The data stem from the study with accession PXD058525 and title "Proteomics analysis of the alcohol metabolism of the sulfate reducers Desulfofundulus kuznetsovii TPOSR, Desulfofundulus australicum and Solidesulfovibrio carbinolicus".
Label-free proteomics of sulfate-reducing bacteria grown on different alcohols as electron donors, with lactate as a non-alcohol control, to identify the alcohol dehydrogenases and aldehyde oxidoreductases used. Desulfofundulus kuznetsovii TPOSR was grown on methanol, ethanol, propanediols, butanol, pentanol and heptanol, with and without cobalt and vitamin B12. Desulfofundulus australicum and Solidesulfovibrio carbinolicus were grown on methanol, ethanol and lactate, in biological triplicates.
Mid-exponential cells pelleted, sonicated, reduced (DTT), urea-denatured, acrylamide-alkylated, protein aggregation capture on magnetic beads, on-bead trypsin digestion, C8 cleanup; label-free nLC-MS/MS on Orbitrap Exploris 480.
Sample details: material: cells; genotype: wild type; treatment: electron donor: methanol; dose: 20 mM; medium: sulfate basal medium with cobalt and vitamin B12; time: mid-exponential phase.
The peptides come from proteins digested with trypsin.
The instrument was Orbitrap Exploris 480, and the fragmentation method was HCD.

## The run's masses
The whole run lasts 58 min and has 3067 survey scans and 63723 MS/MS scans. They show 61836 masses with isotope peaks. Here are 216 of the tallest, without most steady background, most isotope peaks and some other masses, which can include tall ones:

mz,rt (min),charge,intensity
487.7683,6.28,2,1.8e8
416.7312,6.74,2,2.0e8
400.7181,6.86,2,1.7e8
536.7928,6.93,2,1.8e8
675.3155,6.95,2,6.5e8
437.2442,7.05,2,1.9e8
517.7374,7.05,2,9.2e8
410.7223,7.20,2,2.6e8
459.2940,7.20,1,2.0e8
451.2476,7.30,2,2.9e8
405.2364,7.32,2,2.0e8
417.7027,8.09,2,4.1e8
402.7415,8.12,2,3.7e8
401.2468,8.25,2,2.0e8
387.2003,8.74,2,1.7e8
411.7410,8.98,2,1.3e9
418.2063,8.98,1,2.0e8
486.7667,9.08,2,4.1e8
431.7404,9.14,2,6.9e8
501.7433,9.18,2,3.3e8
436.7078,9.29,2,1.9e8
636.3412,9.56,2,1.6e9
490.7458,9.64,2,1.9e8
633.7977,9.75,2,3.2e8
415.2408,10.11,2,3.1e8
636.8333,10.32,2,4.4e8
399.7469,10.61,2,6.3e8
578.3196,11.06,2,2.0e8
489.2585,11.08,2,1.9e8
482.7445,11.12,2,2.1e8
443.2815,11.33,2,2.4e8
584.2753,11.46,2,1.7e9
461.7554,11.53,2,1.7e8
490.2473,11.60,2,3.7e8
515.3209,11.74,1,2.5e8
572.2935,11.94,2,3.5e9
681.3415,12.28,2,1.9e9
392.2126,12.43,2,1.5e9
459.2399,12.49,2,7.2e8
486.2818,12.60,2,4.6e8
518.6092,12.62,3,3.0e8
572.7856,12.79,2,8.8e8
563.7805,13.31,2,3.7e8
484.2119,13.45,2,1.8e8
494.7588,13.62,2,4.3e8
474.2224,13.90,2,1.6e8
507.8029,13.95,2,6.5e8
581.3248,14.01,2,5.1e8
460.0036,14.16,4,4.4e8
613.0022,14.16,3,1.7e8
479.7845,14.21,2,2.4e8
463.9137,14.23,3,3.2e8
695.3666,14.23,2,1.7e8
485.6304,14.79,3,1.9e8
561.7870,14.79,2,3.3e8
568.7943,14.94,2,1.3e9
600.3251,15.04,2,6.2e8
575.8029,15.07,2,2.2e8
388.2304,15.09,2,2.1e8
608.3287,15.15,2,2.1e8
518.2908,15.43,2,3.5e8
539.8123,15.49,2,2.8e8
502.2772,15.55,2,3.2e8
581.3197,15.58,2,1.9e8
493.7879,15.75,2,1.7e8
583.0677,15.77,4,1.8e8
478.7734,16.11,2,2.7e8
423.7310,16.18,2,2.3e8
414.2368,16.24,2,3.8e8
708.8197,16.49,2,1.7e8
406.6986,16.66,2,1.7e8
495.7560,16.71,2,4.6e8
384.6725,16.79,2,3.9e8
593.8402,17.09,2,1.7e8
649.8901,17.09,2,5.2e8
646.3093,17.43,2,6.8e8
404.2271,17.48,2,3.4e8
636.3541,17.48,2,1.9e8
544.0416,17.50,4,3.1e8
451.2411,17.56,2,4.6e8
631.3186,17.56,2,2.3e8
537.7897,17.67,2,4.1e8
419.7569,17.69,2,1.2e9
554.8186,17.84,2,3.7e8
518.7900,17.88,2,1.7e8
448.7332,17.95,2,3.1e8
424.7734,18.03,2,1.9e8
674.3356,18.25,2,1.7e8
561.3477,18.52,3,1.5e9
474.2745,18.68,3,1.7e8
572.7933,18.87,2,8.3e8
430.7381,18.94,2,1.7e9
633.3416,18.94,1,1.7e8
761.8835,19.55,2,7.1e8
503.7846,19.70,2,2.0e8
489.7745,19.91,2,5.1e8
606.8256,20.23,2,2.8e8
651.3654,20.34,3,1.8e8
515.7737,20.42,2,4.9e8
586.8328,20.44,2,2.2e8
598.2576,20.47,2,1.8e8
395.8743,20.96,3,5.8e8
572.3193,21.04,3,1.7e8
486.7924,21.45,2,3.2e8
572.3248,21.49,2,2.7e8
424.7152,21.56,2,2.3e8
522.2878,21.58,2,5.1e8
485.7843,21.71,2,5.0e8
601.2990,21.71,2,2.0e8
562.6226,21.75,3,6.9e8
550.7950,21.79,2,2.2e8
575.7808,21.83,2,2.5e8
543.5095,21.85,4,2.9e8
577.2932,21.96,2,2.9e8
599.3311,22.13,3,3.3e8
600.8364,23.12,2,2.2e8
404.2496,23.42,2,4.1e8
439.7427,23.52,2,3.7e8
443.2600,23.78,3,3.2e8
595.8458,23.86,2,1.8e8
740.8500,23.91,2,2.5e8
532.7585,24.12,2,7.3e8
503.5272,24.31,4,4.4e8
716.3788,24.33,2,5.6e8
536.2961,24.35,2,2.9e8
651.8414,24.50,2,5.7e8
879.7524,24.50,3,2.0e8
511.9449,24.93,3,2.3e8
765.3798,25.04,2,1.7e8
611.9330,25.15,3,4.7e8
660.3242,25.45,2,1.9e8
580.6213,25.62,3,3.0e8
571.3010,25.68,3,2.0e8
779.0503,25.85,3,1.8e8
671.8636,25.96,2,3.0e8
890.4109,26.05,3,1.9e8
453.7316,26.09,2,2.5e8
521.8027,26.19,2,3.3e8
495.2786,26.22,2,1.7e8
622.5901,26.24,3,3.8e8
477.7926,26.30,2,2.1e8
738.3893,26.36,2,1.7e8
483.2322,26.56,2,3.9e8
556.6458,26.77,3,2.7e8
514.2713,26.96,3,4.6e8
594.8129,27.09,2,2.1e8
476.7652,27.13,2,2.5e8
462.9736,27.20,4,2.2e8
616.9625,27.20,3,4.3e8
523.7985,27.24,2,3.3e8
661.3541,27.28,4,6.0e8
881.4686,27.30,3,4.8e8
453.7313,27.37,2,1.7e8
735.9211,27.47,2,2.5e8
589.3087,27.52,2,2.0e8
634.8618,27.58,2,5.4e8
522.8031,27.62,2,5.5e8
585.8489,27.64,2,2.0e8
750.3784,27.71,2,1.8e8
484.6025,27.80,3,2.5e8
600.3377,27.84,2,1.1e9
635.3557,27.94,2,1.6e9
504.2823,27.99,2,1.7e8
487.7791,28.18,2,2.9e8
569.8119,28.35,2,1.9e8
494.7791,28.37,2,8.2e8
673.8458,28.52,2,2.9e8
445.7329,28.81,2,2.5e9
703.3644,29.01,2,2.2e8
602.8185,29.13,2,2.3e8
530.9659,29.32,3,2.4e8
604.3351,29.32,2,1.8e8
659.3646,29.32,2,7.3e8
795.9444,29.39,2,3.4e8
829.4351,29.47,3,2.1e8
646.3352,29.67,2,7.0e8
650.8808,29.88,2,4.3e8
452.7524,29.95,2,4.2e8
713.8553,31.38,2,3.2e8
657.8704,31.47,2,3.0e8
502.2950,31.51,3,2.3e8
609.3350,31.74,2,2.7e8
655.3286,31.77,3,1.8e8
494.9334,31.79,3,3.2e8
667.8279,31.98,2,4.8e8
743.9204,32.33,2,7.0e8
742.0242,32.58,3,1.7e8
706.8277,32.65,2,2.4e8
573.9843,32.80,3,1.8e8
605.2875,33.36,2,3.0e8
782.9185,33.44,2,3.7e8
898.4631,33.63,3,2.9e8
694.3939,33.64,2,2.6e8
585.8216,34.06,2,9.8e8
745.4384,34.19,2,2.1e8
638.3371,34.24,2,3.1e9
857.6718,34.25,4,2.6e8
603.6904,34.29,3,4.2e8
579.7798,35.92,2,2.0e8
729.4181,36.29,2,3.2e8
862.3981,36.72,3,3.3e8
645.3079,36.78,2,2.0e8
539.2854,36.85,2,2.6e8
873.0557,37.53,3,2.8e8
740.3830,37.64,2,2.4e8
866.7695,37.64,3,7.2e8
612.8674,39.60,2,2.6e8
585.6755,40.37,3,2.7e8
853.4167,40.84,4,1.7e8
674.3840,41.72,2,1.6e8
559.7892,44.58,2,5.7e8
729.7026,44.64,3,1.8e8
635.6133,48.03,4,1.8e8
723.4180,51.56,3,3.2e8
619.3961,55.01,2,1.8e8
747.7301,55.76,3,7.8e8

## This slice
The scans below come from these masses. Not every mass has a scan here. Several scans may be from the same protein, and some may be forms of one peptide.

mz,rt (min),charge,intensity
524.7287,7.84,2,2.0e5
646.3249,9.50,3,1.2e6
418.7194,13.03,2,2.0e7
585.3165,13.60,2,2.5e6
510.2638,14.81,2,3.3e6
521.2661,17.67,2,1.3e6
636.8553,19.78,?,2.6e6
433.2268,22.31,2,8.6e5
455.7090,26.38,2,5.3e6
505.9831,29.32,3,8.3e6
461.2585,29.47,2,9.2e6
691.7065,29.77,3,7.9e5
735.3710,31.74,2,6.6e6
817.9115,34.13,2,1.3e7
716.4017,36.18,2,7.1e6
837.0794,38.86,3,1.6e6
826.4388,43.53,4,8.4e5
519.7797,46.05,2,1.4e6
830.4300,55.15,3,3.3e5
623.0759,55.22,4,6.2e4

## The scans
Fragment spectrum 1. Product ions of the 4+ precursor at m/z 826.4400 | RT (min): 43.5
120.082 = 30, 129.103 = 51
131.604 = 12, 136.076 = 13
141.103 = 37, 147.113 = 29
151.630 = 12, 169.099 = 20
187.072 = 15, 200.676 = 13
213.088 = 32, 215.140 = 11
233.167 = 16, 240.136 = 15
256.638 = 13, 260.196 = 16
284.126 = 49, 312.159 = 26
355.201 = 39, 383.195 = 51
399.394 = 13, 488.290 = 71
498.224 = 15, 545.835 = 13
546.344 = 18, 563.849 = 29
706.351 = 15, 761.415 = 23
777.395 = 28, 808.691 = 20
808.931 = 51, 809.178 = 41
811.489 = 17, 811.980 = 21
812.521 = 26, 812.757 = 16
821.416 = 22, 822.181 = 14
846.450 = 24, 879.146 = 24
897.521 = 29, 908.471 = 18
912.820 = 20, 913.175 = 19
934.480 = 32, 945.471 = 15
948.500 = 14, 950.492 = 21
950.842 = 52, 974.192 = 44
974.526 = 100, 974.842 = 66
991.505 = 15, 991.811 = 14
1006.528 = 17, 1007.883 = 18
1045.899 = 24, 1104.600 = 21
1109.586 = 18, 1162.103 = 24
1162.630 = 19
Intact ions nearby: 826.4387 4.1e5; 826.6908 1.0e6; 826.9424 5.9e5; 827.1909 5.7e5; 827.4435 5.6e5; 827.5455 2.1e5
Sequence: APDVADVVTIDFEHGDPVAIDGEKLSPAALIK
Probability: 90%
Interpreted peaks: 120.08 (Imm-F), 129.10 (y1-H2O), 141.10 (a2), 147.11 (y1), 169.10 (b2), 240.14 (PAA internal), 260.20 (y2), 284.13 (b3), 312.16 (PDV internal), 355.20 (a4), 383.20 (b4), 498.22 (PDVAD internal), 563.85 (y11++), 811.49 (y16++), 812.52 (y8), 822.18 (prec-NH3++++), 879.15 (y25+++), 897.52 (y18++), 950.49 (y27+++), 974.19 (y28+++), 974.53 (y28+++ isotope)

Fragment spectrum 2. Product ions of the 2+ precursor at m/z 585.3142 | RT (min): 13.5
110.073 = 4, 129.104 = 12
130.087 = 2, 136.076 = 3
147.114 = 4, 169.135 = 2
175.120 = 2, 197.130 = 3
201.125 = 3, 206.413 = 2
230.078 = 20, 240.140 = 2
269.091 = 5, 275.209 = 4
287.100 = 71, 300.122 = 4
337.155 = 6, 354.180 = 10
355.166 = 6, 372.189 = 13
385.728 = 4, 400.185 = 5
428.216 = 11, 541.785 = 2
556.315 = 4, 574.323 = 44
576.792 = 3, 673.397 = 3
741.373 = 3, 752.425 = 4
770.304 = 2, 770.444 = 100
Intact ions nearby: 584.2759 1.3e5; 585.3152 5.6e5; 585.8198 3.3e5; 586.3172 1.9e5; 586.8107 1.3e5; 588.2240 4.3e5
Sequence: DNGIPVPSDKK
Probability: 99%
Interpreted peaks: 129.10 (y1-H2O), 130.09 (y1-NH3), 147.11 (y1), 169.14 (PV-CO internal), 197.13 (PV internal), 230.08 (b2), 269.09 (b3-H2O), 275.21 (y2), 287.10 (b3), 300.12 (PSD internal), 372.19 (a4), 385.73 (y7++), 400.19 (b4), 428.22 (PSDK internal), 556.32 (y5-H2O), 574.32 (y5), 673.40 (y6), 770.44 (y7)

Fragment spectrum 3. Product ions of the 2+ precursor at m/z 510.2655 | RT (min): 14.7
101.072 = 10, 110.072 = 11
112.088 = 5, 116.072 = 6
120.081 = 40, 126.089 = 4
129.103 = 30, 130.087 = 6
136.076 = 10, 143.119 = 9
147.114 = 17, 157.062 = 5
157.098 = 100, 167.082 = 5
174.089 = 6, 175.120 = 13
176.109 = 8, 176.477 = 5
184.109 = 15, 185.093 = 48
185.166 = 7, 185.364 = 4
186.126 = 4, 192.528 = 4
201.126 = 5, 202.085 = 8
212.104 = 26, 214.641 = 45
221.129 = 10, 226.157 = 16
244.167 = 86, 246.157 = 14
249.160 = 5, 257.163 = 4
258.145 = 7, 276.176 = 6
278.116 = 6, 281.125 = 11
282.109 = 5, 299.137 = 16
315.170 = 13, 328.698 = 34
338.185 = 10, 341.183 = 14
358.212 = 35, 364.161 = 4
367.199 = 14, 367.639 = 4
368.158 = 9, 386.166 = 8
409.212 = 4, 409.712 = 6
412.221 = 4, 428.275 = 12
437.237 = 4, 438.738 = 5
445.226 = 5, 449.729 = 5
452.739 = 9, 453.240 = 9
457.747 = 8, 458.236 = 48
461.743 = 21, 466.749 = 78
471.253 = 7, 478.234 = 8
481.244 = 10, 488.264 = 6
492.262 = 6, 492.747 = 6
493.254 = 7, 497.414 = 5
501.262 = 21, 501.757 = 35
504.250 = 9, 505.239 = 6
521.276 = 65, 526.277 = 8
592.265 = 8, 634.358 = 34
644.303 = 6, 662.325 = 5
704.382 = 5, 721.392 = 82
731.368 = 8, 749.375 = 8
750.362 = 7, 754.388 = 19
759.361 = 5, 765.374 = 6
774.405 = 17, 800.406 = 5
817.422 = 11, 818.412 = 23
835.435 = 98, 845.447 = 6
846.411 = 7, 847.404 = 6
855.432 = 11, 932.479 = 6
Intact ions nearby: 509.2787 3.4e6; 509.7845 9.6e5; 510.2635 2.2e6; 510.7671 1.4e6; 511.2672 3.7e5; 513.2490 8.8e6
Sequence: SPNSLYNPK
Probability: 99%
Interpreted peaks: 129.10 (y1-H2O), 130.09 (y1-NH3), 136.08 (Imm-Y), 147.11 (y1), 157.10 (a2), 167.08 (b2-H2O), 174.09 (NS-CO internal), 184.11 (PN-CO internal), 185.09 (b2), 201.13 (SL internal), 202.09 (NS internal), 212.10 (PN internal), 226.16 (y2-H2O), 244.17 (y2), 278.12 (YN internal), 281.13 (b3-H2O), 282.11 (b3-NH3), 299.14 (b3), 315.17 (NSL internal), 341.18 (y3-NH3), 358.21 (y3), 368.16 (b4-H2O), 386.17 (b4), 409.21 (y7-H2O++), 409.71 (y7-NH3++), 412.22 (PNSL internal), 457.75 (y8-H2O++), 458.24 (y8-NH3++), 466.75 (y8++), 478.23 (NSLY internal), 481.24 (b5-H2O), 501.26 (prec-H2O++), 504.25 (y4-NH3), 521.28 (y4), 634.36 (y5), 644.30 (b6-H2O), 662.33 (b6), 721.39 (y6), 817.42 (y7-H2O), 818.41 (y7-NH3), 835.44 (y7)

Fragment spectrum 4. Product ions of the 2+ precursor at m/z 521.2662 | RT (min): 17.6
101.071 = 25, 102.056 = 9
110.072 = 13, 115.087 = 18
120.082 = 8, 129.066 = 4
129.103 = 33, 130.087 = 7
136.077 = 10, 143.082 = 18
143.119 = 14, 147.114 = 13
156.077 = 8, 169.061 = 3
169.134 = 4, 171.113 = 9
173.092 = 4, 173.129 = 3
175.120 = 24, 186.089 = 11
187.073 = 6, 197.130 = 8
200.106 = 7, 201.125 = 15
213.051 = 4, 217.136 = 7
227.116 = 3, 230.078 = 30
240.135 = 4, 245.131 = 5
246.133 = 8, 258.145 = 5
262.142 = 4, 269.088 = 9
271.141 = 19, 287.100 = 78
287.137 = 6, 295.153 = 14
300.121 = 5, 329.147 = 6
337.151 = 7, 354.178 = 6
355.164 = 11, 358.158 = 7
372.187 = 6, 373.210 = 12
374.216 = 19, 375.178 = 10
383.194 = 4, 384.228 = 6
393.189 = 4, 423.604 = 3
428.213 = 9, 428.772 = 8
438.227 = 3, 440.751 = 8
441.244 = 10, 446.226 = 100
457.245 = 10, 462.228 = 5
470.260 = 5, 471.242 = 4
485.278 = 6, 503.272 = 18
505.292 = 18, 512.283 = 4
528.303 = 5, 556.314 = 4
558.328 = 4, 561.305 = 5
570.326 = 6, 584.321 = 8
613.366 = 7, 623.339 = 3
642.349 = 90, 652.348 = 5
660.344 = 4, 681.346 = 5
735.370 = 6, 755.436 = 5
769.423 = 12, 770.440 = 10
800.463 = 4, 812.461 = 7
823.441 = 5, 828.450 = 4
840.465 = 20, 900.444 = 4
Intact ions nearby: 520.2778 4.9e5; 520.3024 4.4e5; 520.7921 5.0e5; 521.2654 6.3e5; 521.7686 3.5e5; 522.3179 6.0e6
Relative to scan 2, this peptide measures about 128.10 Da lighter. Shared peaks include scan 2's b2, b3 and y1. Moved by the same mass: scan 2's y5 to 446.23 (y4 here), y7 to 642.35 (y6 here).
Sequence: DNGIPVPSDK
Probability: 99%
Interpreted peaks: 129.10 (y1-H2O), 130.09 (y1-NH3), 147.11 (y1), 213.05 (b2-NH3), 230.08 (b2), 262.14 (y2), 269.09 (b3-H2O), 287.10 (b3), 300.12 (PSD internal), 428.21 (y4-H2O), 446.23 (y4), 642.35 (y6), 755.44 (y7), 812.46 (y8)

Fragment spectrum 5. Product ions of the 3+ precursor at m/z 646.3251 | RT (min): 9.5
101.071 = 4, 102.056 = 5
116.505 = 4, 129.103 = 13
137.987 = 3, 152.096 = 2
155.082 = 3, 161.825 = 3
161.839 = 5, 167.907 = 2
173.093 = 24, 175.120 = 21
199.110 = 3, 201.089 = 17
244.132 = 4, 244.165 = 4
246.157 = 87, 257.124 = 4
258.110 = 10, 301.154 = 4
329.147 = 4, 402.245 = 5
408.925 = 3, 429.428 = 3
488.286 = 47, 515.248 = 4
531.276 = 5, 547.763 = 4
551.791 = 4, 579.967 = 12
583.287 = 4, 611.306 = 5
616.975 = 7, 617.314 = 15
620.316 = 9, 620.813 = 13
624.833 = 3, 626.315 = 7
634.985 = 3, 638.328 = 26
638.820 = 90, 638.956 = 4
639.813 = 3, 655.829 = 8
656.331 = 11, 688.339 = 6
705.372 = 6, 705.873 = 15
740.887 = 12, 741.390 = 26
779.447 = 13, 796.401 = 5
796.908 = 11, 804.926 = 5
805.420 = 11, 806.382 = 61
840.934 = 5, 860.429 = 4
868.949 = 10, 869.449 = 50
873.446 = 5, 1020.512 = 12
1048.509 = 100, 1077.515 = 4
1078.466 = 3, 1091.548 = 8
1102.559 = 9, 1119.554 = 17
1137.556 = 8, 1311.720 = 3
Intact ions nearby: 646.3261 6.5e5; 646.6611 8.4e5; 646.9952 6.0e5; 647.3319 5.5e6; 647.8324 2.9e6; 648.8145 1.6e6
Sequence: AEGAQAVAHGATGKGNDQVR
Probability: 99%
Interpreted peaks: 101.07 (Imm-Q), 102.06 (Imm-E), 173.09 (a2), 175.12 (y1), 201.09 (b2), 258.11 (b3), 301.15 (a4), 329.15 (b4), 402.25 (y3), 551.79 (y11++), 611.31 (y12-H2O++), 620.32 (y12++), 620.81 (y12++ isotope), 655.83 (y13++), 656.33 (y13++ isotope), 688.34 (y6), 705.37 (y14++), 740.89 (y15++), 796.40 (y16-NH3++), 804.93 (y16++), 860.43 (y18-NH3++), 868.95 (y18++), 873.45 (y8), 1102.56 (y11)

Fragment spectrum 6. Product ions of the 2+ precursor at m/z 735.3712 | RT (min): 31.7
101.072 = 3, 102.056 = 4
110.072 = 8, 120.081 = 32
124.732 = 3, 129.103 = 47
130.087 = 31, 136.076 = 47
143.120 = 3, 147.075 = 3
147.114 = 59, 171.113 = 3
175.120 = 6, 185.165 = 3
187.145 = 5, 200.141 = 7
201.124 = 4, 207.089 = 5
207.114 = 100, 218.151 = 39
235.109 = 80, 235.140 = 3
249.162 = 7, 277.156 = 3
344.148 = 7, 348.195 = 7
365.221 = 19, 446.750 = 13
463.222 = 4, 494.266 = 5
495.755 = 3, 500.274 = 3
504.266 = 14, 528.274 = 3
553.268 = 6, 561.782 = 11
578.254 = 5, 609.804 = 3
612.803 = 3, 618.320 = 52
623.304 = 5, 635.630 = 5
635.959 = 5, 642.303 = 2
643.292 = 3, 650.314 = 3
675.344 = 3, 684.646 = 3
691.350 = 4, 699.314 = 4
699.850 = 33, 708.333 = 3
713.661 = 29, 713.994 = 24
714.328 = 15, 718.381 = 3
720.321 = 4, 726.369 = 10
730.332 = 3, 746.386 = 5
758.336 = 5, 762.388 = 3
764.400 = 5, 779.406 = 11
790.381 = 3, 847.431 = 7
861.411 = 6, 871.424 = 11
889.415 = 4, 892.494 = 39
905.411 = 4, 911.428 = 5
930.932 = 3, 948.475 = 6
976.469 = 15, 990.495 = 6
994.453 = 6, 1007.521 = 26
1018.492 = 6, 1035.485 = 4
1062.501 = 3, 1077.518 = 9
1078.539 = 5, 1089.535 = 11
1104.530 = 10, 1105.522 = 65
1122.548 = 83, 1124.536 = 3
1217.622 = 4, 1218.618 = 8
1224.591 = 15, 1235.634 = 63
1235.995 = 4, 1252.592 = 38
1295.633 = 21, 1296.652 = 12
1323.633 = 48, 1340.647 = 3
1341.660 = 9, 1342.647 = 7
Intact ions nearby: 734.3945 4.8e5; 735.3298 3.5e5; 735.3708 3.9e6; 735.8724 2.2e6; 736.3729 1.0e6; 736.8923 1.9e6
Sequence: AYIDDLREEFAK
Probability: 99%
Interpreted peaks: 102.06 (Imm-E), 120.08 (Imm-F), 129.10 (y1-H2O), 130.09 (y1-NH3), 136.08 (Imm-Y), 147.11 (y1), 200.14 (y2-H2O), 201.12 (y2-NH3), 207.11 (a2), 218.15 (y2), 235.11 (b2), 249.16 (YI-CO internal), 277.16 (YI internal), 344.15 (IDD internal), 348.20 (b3), 365.22 (y3), 446.75 (y7++), 463.22 (b4), 494.27 (y4), 495.76 (y8-NH3++), 504.27 (y8++), 553.27 (b9++), 561.78 (y9++), 578.25 (b5), 609.80 (y10-NH3++), 618.32 (y10++), 623.30 (y5), 699.85 (y11++), 726.37 (prec-H2O++), 762.39 (y6-NH3), 779.41 (y6), 847.43 (b7), 892.49 (y7), 976.47 (b8), 990.50 (y8-NH3), 1007.52 (y8), 1104.53 (y9-H2O), 1105.52 (b9), 1122.55 (y9), 1217.62 (y10-H2O), 1218.62 (y10-NH3), 1224.59 (a10), 1235.63 (y10), 1252.59 (b10), 1295.63 (a11), 1323.63 (b11)

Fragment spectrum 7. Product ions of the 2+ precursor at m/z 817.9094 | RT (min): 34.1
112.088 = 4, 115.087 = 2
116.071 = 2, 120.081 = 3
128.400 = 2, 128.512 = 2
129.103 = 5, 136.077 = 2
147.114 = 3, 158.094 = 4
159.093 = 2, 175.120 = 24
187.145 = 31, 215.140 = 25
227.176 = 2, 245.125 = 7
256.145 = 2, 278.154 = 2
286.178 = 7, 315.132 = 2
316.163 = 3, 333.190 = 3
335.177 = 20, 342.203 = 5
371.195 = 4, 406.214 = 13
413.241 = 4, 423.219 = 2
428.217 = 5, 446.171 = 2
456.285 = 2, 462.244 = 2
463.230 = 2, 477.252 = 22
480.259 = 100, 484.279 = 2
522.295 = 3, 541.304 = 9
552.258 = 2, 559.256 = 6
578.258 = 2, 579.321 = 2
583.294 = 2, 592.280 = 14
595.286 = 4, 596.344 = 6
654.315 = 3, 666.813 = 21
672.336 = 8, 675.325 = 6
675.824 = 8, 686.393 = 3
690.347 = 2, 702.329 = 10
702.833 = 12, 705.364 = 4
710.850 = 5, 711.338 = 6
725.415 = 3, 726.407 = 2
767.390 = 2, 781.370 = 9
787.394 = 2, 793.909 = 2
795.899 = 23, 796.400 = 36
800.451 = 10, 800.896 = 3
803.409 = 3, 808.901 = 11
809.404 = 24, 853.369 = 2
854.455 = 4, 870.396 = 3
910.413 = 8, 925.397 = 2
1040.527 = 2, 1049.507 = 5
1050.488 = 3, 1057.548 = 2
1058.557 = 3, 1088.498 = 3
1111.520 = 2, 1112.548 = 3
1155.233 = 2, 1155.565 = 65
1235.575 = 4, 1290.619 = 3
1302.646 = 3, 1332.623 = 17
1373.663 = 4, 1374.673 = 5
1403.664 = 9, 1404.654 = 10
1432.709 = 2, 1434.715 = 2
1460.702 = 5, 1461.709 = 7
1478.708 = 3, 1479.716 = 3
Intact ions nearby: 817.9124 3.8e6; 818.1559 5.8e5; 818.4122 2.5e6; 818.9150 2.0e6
Sequence: TIAPWREWDFASR
Probability: 99%
Interpreted peaks: 112.09 (Imm-R-NH3), 120.08 (Imm-F), 158.09 (y1-NH3), 159.09 (Imm-W), 175.12 (y1), 187.15 (a2), 215.14 (b2), 245.13 (y2-NH3), 286.18 (b3), 316.16 (y3-NH3), 333.19 (y3), 462.24 (y4-H2O), 463.23 (y4-NH3), 480.26 (y4), 578.26 (y5-NH3), 595.29 (y5), 666.81 (y10-NH3++), 675.33 (y10++), 675.82 (y10++ isotope), 702.33 (y11-NH3++), 702.83 (y11-NH3++ isotope), 710.85 (y11++), 725.42 (b6), 767.39 (y12++), 781.37 (y6), 808.90 (prec-H2O++), 809.40 (prec-NH3++), 854.46 (b7), 870.40 (PWREWD internal), 910.41 (y7), 1040.53 (b8), 1155.57 (b9), 1235.58 (y9-NH3), 1302.65 (b10), 1332.62 (y10-NH3), 1373.66 (b11), 1374.67 (b11 isotope), 1403.66 (y11-NH3), 1432.71 (a12), 1460.70 (b12), 1461.71 (b12 isotope)

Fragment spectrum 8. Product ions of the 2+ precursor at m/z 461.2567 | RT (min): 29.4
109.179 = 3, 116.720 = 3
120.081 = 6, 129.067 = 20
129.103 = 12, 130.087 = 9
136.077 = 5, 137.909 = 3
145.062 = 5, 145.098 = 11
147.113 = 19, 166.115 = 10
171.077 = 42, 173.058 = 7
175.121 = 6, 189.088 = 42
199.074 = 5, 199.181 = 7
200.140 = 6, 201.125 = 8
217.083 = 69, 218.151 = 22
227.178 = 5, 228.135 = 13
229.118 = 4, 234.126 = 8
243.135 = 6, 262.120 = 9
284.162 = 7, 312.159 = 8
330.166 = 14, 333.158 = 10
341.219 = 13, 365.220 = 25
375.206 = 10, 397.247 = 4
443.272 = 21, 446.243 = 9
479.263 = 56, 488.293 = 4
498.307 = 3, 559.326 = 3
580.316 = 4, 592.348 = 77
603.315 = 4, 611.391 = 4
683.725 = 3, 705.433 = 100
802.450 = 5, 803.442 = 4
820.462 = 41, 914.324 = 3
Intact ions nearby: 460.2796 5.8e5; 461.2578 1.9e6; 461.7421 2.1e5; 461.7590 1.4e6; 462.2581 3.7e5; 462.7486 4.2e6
Sequence: TDLLNFAK
Probability: 99%
Interpreted peaks: 120.08 (Imm-F), 129.10 (y1-H2O), 130.09 (y1-NH3), 147.11 (y1), 189.09 (a2), 199.07 (b2-H2O), 199.18 (LL-CO internal), 200.14 (y2-H2O), 201.13 (y2-NH3), 217.08 (b2), 218.15 (y2), 227.18 (LL internal), 228.14 (LN internal), 229.12 (DL internal), 234.13 (NF-CO internal), 262.12 (NF internal), 312.16 (b3-H2O), 330.17 (b3), 333.16 (NFA internal), 341.22 (LLN internal), 365.22 (y3), 375.21 (LNF internal), 446.24 (LNFA internal), 479.26 (y4), 488.29 (LLNF internal), 592.35 (y5), 705.43 (y6), 802.45 (y7-H2O), 803.44 (y7-NH3), 820.46 (y7)

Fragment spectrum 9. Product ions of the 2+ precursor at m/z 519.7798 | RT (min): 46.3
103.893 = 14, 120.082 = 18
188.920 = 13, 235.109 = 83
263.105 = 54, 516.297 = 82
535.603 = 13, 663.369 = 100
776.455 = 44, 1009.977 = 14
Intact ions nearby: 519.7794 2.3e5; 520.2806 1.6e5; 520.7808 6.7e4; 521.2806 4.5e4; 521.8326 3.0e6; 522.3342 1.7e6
Sequence: DFIFPMLR
Probability: 90%
Interpreted peaks: 120.08 (Imm-F), 235.11 (a2), 263.11 (b2), 516.30 (y4), 663.37 (y5), 776.46 (y6)

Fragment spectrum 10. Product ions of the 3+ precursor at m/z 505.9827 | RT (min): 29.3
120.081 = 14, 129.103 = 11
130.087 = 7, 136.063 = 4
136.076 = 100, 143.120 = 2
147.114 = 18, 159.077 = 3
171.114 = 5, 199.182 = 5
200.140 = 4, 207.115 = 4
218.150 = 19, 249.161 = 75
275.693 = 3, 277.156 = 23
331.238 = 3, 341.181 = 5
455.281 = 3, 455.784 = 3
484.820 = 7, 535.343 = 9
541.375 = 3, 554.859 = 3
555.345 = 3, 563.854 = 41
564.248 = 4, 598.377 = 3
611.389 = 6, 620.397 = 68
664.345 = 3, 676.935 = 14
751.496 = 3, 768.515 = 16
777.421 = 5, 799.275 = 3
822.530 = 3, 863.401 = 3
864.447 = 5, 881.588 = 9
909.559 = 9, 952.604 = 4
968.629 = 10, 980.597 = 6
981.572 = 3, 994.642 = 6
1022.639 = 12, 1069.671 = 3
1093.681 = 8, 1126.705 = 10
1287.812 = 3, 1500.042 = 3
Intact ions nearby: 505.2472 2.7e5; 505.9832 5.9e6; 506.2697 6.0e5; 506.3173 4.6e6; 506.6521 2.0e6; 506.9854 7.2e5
Sequence: YLLGTSIARPLIAK
Probability: 99%
Interpreted peaks: 129.10 (y1-H2O), 130.09 (y1-NH3), 136.08 (Imm-Y), 143.12 (LG-CO internal), 147.11 (y1), 159.08 (GT internal), 171.11 (LG internal), 200.14 (y2-H2O), 218.15 (y2), 249.16 (a2), 277.16 (b2), 331.24 (y3), 484.82 (y9++), 535.34 (y10++), 541.38 (y5), 555.35 (y11-NH3++), 563.85 (y11++), 611.39 (y12-H2O++), 620.40 (y12++), 676.94 (y13++), 751.50 (y7-NH3), 768.52 (y7), 881.59 (y8), 968.63 (y9), 1069.67 (y10), 1126.71 (y11)

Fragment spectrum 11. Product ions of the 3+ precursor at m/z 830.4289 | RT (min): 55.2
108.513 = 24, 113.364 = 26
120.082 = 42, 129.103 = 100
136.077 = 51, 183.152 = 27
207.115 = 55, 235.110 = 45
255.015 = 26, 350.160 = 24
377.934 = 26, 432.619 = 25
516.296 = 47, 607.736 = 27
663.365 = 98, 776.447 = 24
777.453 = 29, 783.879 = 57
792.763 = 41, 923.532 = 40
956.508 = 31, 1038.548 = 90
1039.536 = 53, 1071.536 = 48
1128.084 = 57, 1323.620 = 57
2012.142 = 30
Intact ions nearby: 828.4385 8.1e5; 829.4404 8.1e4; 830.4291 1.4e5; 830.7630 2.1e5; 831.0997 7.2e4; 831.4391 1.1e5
Compared with scan 6, the neutral mass is about 1019.54 Da heavier. The peaks in common include that scan's b2 and b11. Moved by the same mass, divided by the ion's charge: scan 6's y7++ to 956.51 (y15++ here), y9++ to 1071.54 (y17++ here), y10++ to 1128.08 (y18++ here).
Sequence: AYIDDLREEFAKDFIFPMLR
Probability: 90%
Interpreted peaks: 120.08 (Imm-F), 136.08 (Imm-Y), 207.12 (a2), 235.11 (b2), 516.30 (y4), 663.37 (y5), 776.45 (y6), 783.88 (b13++), 923.53 (y7), 956.51 (y15++), 1038.55 (y8), 1071.54 (y17++), 1128.08 (y18++), 1323.62 (b11)

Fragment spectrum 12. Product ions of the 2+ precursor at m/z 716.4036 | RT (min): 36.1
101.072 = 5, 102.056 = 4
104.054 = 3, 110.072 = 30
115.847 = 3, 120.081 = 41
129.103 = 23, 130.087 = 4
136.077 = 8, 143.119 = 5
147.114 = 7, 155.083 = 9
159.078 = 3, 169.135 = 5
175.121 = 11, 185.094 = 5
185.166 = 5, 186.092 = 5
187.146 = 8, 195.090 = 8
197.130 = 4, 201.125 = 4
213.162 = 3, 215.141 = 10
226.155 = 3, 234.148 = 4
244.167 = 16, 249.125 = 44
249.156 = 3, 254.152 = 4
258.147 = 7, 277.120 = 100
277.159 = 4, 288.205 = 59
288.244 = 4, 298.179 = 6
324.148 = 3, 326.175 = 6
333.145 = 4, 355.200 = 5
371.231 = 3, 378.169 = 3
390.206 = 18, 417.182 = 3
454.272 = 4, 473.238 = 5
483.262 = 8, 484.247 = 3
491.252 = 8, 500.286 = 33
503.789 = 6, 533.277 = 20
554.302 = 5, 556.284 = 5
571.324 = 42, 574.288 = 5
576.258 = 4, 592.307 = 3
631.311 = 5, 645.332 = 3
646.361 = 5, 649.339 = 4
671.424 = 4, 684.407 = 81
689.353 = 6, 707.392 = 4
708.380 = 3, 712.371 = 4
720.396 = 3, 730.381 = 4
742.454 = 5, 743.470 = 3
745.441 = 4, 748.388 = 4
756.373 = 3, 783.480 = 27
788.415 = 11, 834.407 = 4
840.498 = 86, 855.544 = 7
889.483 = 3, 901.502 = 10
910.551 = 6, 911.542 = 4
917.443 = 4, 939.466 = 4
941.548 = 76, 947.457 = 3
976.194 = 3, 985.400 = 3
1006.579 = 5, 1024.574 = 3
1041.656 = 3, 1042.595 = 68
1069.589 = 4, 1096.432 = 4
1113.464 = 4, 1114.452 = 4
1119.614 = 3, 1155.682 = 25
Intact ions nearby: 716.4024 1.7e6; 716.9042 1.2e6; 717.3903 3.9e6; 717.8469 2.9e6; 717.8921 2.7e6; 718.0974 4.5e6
Sequence: FELTTGVLAPDLR
Probability: 99%
Interpreted peaks: 102.06 (Imm-E), 120.08 (Imm-F), 159.08 (TG internal), 175.12 (y1), 185.17 (VL-CO internal), 187.15 (LT-CO internal), 197.13 (LT-H2O internal), 213.16 (VL internal), 215.14 (LT internal), 249.13 (a2), 258.15 (TGV internal), 277.12 (b2), 288.21 (y2), 326.18 (PDL internal), 371.23 (TGVL internal), 390.21 (b3), 473.24 (b4-H2O), 483.26 (y4-NH3), 491.25 (b4), 500.29 (y4), 554.30 (y5-NH3), 571.32 (y5), 574.29 (b5-H2O), 592.31 (b5), 631.31 (b6-H2O), 684.41 (y6), 707.39 (prec-H2O++), 720.40 (a7), 730.38 (b7-H2O), 748.39 (b7), 783.48 (y7), 840.50 (y8), 941.55 (y9), 1042.60 (y10), 1155.68 (y11)
Probable co-eluting peptide: HGFSFIVIPAMSK/2 at m/z 717.39, with 147.11 (y1), 195.09 (b2), 234.15 (y2), 533.28 (y5), 576.26 (b5), 646.36 (y6), 788.42 (b7), 901.50 (b8), 1069.59 (b10)

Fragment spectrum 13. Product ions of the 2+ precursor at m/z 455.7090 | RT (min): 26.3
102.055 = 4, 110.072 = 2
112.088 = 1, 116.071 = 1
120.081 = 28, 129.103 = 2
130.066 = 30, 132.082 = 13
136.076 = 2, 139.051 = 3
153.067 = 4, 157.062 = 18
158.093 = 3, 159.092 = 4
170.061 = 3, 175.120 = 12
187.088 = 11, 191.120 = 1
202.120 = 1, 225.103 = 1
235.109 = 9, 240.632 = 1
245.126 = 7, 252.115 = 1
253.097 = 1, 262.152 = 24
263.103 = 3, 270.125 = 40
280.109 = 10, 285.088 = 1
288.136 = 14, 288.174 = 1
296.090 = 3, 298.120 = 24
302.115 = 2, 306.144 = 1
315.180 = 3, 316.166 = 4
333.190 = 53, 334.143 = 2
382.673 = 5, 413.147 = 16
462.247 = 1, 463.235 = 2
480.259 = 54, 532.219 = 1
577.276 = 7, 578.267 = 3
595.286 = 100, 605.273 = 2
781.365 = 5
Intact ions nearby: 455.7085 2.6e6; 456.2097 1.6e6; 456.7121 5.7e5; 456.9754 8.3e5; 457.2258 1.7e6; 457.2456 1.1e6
Relative to scan 7, this peptide measures about 724.40 Da lighter. The peaks in common include that scan's y1, y3, y4, y5 and y6.
Sequence: EWDFASR
Probability: 99%
Interpreted peaks: 102.06 (a1), 112.09 (Imm-R-NH3), 120.08 (Imm-F), 158.09 (y1-NH3), 159.09 (Imm-W), 175.12 (y1), 235.11 (DF-CO internal), 240.63 (y4++), 245.13 (y2-NH3), 262.15 (y2), 263.10 (DF internal), 288.14 (a2), 298.12 (b2-H2O), 302.12 (WD internal), 306.14 (FAS internal), 315.18 (y3-H2O), 316.17 (y3-NH3), 333.19 (y3), 334.14 (DFA internal), 382.67 (y6-NH3++), 413.15 (b3-H2O), 462.25 (y4-H2O), 463.24 (y4-NH3), 480.26 (y4), 577.28 (y5-H2O), 595.29 (y5), 781.37 (y6)

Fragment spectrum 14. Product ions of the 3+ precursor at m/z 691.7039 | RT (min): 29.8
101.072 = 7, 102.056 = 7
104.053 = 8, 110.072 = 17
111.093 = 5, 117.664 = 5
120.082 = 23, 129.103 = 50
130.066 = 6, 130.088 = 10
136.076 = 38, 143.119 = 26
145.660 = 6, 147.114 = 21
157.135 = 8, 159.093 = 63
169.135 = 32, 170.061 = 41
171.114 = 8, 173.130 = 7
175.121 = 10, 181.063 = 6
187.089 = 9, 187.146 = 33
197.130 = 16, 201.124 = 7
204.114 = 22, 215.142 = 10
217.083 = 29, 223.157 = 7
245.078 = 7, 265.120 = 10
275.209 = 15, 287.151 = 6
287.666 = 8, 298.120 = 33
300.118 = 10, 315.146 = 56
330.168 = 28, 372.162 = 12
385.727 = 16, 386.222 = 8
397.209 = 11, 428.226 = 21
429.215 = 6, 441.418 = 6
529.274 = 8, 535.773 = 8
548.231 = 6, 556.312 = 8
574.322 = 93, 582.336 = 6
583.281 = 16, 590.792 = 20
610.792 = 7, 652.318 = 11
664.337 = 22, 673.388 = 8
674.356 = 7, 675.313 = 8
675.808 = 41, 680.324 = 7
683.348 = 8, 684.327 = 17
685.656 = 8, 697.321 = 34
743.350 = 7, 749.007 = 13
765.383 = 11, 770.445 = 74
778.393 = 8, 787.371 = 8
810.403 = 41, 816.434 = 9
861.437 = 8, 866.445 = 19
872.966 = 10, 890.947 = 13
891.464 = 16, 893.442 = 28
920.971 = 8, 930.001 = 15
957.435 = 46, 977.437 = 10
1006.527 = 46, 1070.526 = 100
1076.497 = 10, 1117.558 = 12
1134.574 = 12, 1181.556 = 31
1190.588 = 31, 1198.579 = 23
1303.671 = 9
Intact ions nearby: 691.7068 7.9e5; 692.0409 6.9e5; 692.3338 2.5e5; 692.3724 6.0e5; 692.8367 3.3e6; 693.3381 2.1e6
Compared with scan 2, the neutral mass is about 903.48 Da heavier. Shared peaks include that scan's y1, y2, y5, y6, y7 and y7++. Moved by the same mass: that scan's b3 to 1190.59 (b11 here), b4 to 1303.67 (b12 here).
Sequence: TDLLNFAKDN[+0.9840]GIPVPSDKK
Probability: 70%
Alternatives: TDLLN[+0.9840]FAKDNGIPVPSDKK 20%; other 10%
Interpreted peaks (top candidate): 120.08 (Imm-F), 129.10 (y1-H2O), 130.09 (y1-NH3), 147.11 (y1), 217.08 (b2), 275.21 (y2), 287.67 (y5++), 300.12 (PSD internal), 330.17 (b3), 385.73 (y7++), 556.31 (y5-H2O), 574.32 (y5), 673.39 (y6), 770.45 (y7), 890.95 (b17-H2O++), 1190.59 (b11), 1303.67 (b12)

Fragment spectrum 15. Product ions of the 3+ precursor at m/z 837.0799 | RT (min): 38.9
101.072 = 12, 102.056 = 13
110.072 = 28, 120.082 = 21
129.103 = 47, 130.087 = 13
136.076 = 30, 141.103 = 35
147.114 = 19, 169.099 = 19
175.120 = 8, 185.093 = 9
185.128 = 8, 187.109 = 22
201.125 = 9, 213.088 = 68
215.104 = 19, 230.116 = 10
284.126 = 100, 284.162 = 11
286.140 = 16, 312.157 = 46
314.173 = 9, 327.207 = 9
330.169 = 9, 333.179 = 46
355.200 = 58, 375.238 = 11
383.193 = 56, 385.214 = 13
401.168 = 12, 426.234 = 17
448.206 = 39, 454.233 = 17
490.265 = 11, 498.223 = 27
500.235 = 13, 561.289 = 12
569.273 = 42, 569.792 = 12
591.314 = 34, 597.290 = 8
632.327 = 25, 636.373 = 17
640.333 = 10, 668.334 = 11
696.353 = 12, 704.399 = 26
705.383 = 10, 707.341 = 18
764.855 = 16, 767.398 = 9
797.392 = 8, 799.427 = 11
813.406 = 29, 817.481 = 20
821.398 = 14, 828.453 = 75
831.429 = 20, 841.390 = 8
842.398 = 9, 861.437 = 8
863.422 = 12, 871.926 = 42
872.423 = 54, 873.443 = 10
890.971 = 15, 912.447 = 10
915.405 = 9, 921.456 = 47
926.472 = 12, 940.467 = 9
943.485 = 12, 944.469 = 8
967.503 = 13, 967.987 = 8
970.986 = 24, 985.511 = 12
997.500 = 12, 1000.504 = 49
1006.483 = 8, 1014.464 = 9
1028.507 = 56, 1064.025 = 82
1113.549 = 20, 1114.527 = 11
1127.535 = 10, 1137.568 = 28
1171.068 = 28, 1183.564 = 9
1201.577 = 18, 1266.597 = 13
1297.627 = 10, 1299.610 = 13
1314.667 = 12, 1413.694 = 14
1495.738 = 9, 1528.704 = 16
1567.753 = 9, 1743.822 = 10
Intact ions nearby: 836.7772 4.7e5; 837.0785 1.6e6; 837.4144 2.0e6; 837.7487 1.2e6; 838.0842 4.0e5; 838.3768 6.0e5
Relative to scan 1, this peptide measures about 793.51 Da lighter. Recurring here: that scan's b2, b3, b4 and y1.
Sequence: APDVADVVTIDFEHGDPVAIDGEK
Probability: 99%
Interpreted peaks: 102.06 (Imm-E), 110.07 (Imm-H), 120.08 (Imm-F), 129.10 (y1-H2O), 130.09 (y1-NH3), 141.10 (a2), 147.11 (y1), 169.10 (b2), 185.09 (PD-CO internal), 185.13 (AI internal), 187.11 (DV-CO internal), 201.13 (VT internal), 213.09 (PD internal), 215.10 (DV internal), 284.13 (b3), 286.14 (DVA internal), 312.16 (PDV internal), 314.17 (DVV internal), 330.17 (TID internal), 333.18 (y3), 355.20 (a4), 383.19 (b4), 385.21 (VADV internal), 401.17 (DVAD internal), 426.23 (a5), 448.21 (y4), 454.23 (b5), 498.22 (PDVAD internal), 561.29 (y5), 597.29 (PDVADV internal), 632.33 (y6), 640.33 (a7), 668.33 (b7), 707.34 (y13++), 764.86 (y14++), 767.40 (b8), 813.41 (y23+++), 821.40 (y15++), 828.45 (y8), 841.39 (b16++), 871.93 (y16++), 872.42 (y16++ isotope), 912.45 (y17-H2O++), 921.46 (y17++), 943.49 (y9), 970.99 (y18++), 1000.50 (y10), 1028.51 (y19++), 1064.03 (y20++), 1113.55 (y21++), 1137.57 (y11), 1171.07 (y22++), 1266.60 (y12), 1528.70 (y14)

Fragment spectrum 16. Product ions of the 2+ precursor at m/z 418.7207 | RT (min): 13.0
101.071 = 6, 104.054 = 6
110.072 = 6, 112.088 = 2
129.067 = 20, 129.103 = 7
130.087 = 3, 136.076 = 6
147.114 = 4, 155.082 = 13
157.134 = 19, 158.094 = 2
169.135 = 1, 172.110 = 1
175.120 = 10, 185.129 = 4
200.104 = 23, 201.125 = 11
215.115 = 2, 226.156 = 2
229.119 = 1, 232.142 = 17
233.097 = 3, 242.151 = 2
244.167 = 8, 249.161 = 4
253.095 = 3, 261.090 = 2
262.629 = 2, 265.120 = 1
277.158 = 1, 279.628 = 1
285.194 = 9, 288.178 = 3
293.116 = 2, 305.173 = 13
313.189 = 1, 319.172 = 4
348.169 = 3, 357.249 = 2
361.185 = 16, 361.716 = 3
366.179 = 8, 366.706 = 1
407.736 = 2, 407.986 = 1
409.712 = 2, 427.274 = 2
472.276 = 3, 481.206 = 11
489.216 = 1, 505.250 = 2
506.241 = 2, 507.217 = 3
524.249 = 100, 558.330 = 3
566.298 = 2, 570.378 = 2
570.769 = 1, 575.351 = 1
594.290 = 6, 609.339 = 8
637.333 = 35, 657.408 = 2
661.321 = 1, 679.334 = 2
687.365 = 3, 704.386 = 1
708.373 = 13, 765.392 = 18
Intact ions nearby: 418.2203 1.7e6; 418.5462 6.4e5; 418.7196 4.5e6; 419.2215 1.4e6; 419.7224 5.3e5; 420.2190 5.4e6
Sequence: AGAIYEGR
Probability: 99%
Interpreted peaks: 101.07 (a2), 112.09 (Imm-R-NH3), 129.07 (b2), 136.08 (Imm-Y), 157.13 (AI-CO internal), 158.09 (y1-NH3), 172.11 (a3), 175.12 (y1), 185.13 (AI internal), 200.10 (b3), 215.12 (y2-NH3), 232.14 (y2), 242.15 (GAI internal), 249.16 (IY-CO internal), 262.63 (y4++), 265.12 (YE-CO internal), 277.16 (IY internal), 285.19 (a4), 293.12 (YE internal), 313.19 (b4), 319.17 (y5++), 361.19 (y3), 409.71 (prec-H2O++), 506.24 (y4-H2O), 507.22 (y4-NH3), 524.25 (y4), 637.33 (y5), 708.37 (y6), 765.39 (y7)
Probable co-eluting peptide: DIHDIPK/2 at m/z 419.23, with 147.11 (y1), 229.12 (b2), 244.17 (y2), 357.25 (y3), 366.18 (b3), 472.28 (y4), 481.21 (b4), 594.29 (b5), 609.34 (y5)

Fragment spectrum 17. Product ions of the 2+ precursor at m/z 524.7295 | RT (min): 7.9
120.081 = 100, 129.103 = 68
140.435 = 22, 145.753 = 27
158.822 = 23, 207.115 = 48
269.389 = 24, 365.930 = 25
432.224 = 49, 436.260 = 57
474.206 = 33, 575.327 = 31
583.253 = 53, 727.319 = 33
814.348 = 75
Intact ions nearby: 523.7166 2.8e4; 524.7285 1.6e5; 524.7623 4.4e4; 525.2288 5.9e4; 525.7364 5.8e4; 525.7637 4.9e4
Sequence: KGSDHSM[+15.9949]DR
Probability: 45%
Alternatives: other 55%
Interpreted peaks: nothing assigned

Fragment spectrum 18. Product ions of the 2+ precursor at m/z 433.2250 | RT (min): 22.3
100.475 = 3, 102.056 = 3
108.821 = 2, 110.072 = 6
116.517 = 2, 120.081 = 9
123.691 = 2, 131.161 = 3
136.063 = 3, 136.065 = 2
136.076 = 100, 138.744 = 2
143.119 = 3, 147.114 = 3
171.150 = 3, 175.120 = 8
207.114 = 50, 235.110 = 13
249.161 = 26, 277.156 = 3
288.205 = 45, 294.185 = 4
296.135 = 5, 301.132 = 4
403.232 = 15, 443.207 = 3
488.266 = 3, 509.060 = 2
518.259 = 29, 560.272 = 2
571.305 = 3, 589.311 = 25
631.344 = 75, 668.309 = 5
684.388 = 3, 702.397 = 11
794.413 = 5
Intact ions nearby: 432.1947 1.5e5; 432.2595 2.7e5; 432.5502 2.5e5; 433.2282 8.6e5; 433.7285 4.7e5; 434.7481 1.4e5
Compared with scan 6, this peptide measures about 604.29 Da lighter. The peaks in common include that scan's b2. Shifted by that mass: scan 6's y7 to 288.21 (y2 here), y8 to 403.23 (y3 here), y9 to 518.26 (y4 here), y10 to 631.34 (y5 here).
Sequence: AYIDDLR
Probability: 99%
Interpreted peaks: 136.08 (Imm-Y), 175.12 (y1), 207.11 (a2), 235.11 (b2), 249.16 (YI-CO internal), 277.16 (YI internal), 288.21 (y2), 403.23 (y3), 518.26 (y4), 631.34 (y5), 794.41 (y6)

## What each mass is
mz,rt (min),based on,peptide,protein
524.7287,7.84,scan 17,KGSDHSM[+15.9949]DR (only a guess),"argG, if the peptide is right"
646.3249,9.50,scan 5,AEGAQAVAHGATGKGNDQVR,argG
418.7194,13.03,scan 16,AGAIYEGR,argG
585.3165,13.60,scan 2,DNGIPVPSDKK,argG
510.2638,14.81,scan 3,SPNSLYNPK,argG
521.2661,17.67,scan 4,DNGIPVPSDK,argG
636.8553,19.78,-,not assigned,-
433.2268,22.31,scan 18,AYIDDLR,argG
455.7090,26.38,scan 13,EWDFASR,argG
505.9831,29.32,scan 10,YLLGTSIARPLIAK,argG
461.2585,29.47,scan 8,TDLLNFAK,argG
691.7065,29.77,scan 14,TDLLNFAKDN[+0.9840]GIPVPSDKK (uncertain),argG
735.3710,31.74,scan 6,AYIDDLREEFAK,argG
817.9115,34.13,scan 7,TIAPWREWDFASR,argG
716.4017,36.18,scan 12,FELTTGVLAPDLR,argG
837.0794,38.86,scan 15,APDVADVVTIDFEHGDPVAIDGEK,argG
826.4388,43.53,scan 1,APDVADVVTIDFEHGDPVAIDGEKLSPAALIK,argG
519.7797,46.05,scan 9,DFIFPMLR,argG
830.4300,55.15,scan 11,AYIDDLREEFAKDFIFPMLR,argG
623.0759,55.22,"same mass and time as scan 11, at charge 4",AYIDDLREEFAKDFIFPMLR,argG

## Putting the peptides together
- Scans 1, 2, 3, 4, 5, 6, 7, 8, 9, 10, 11, 12, 13, 14, 15, 16 and 18: 17 peptides of Argininosuccinate synthase (argG, A0A4P6HL81, Solidesulfovibrio carbinolicus). These scans cover residues 60-101, 109-173, 214-245 and 358-366 of its 397 residues. Scan 17 may belong here too.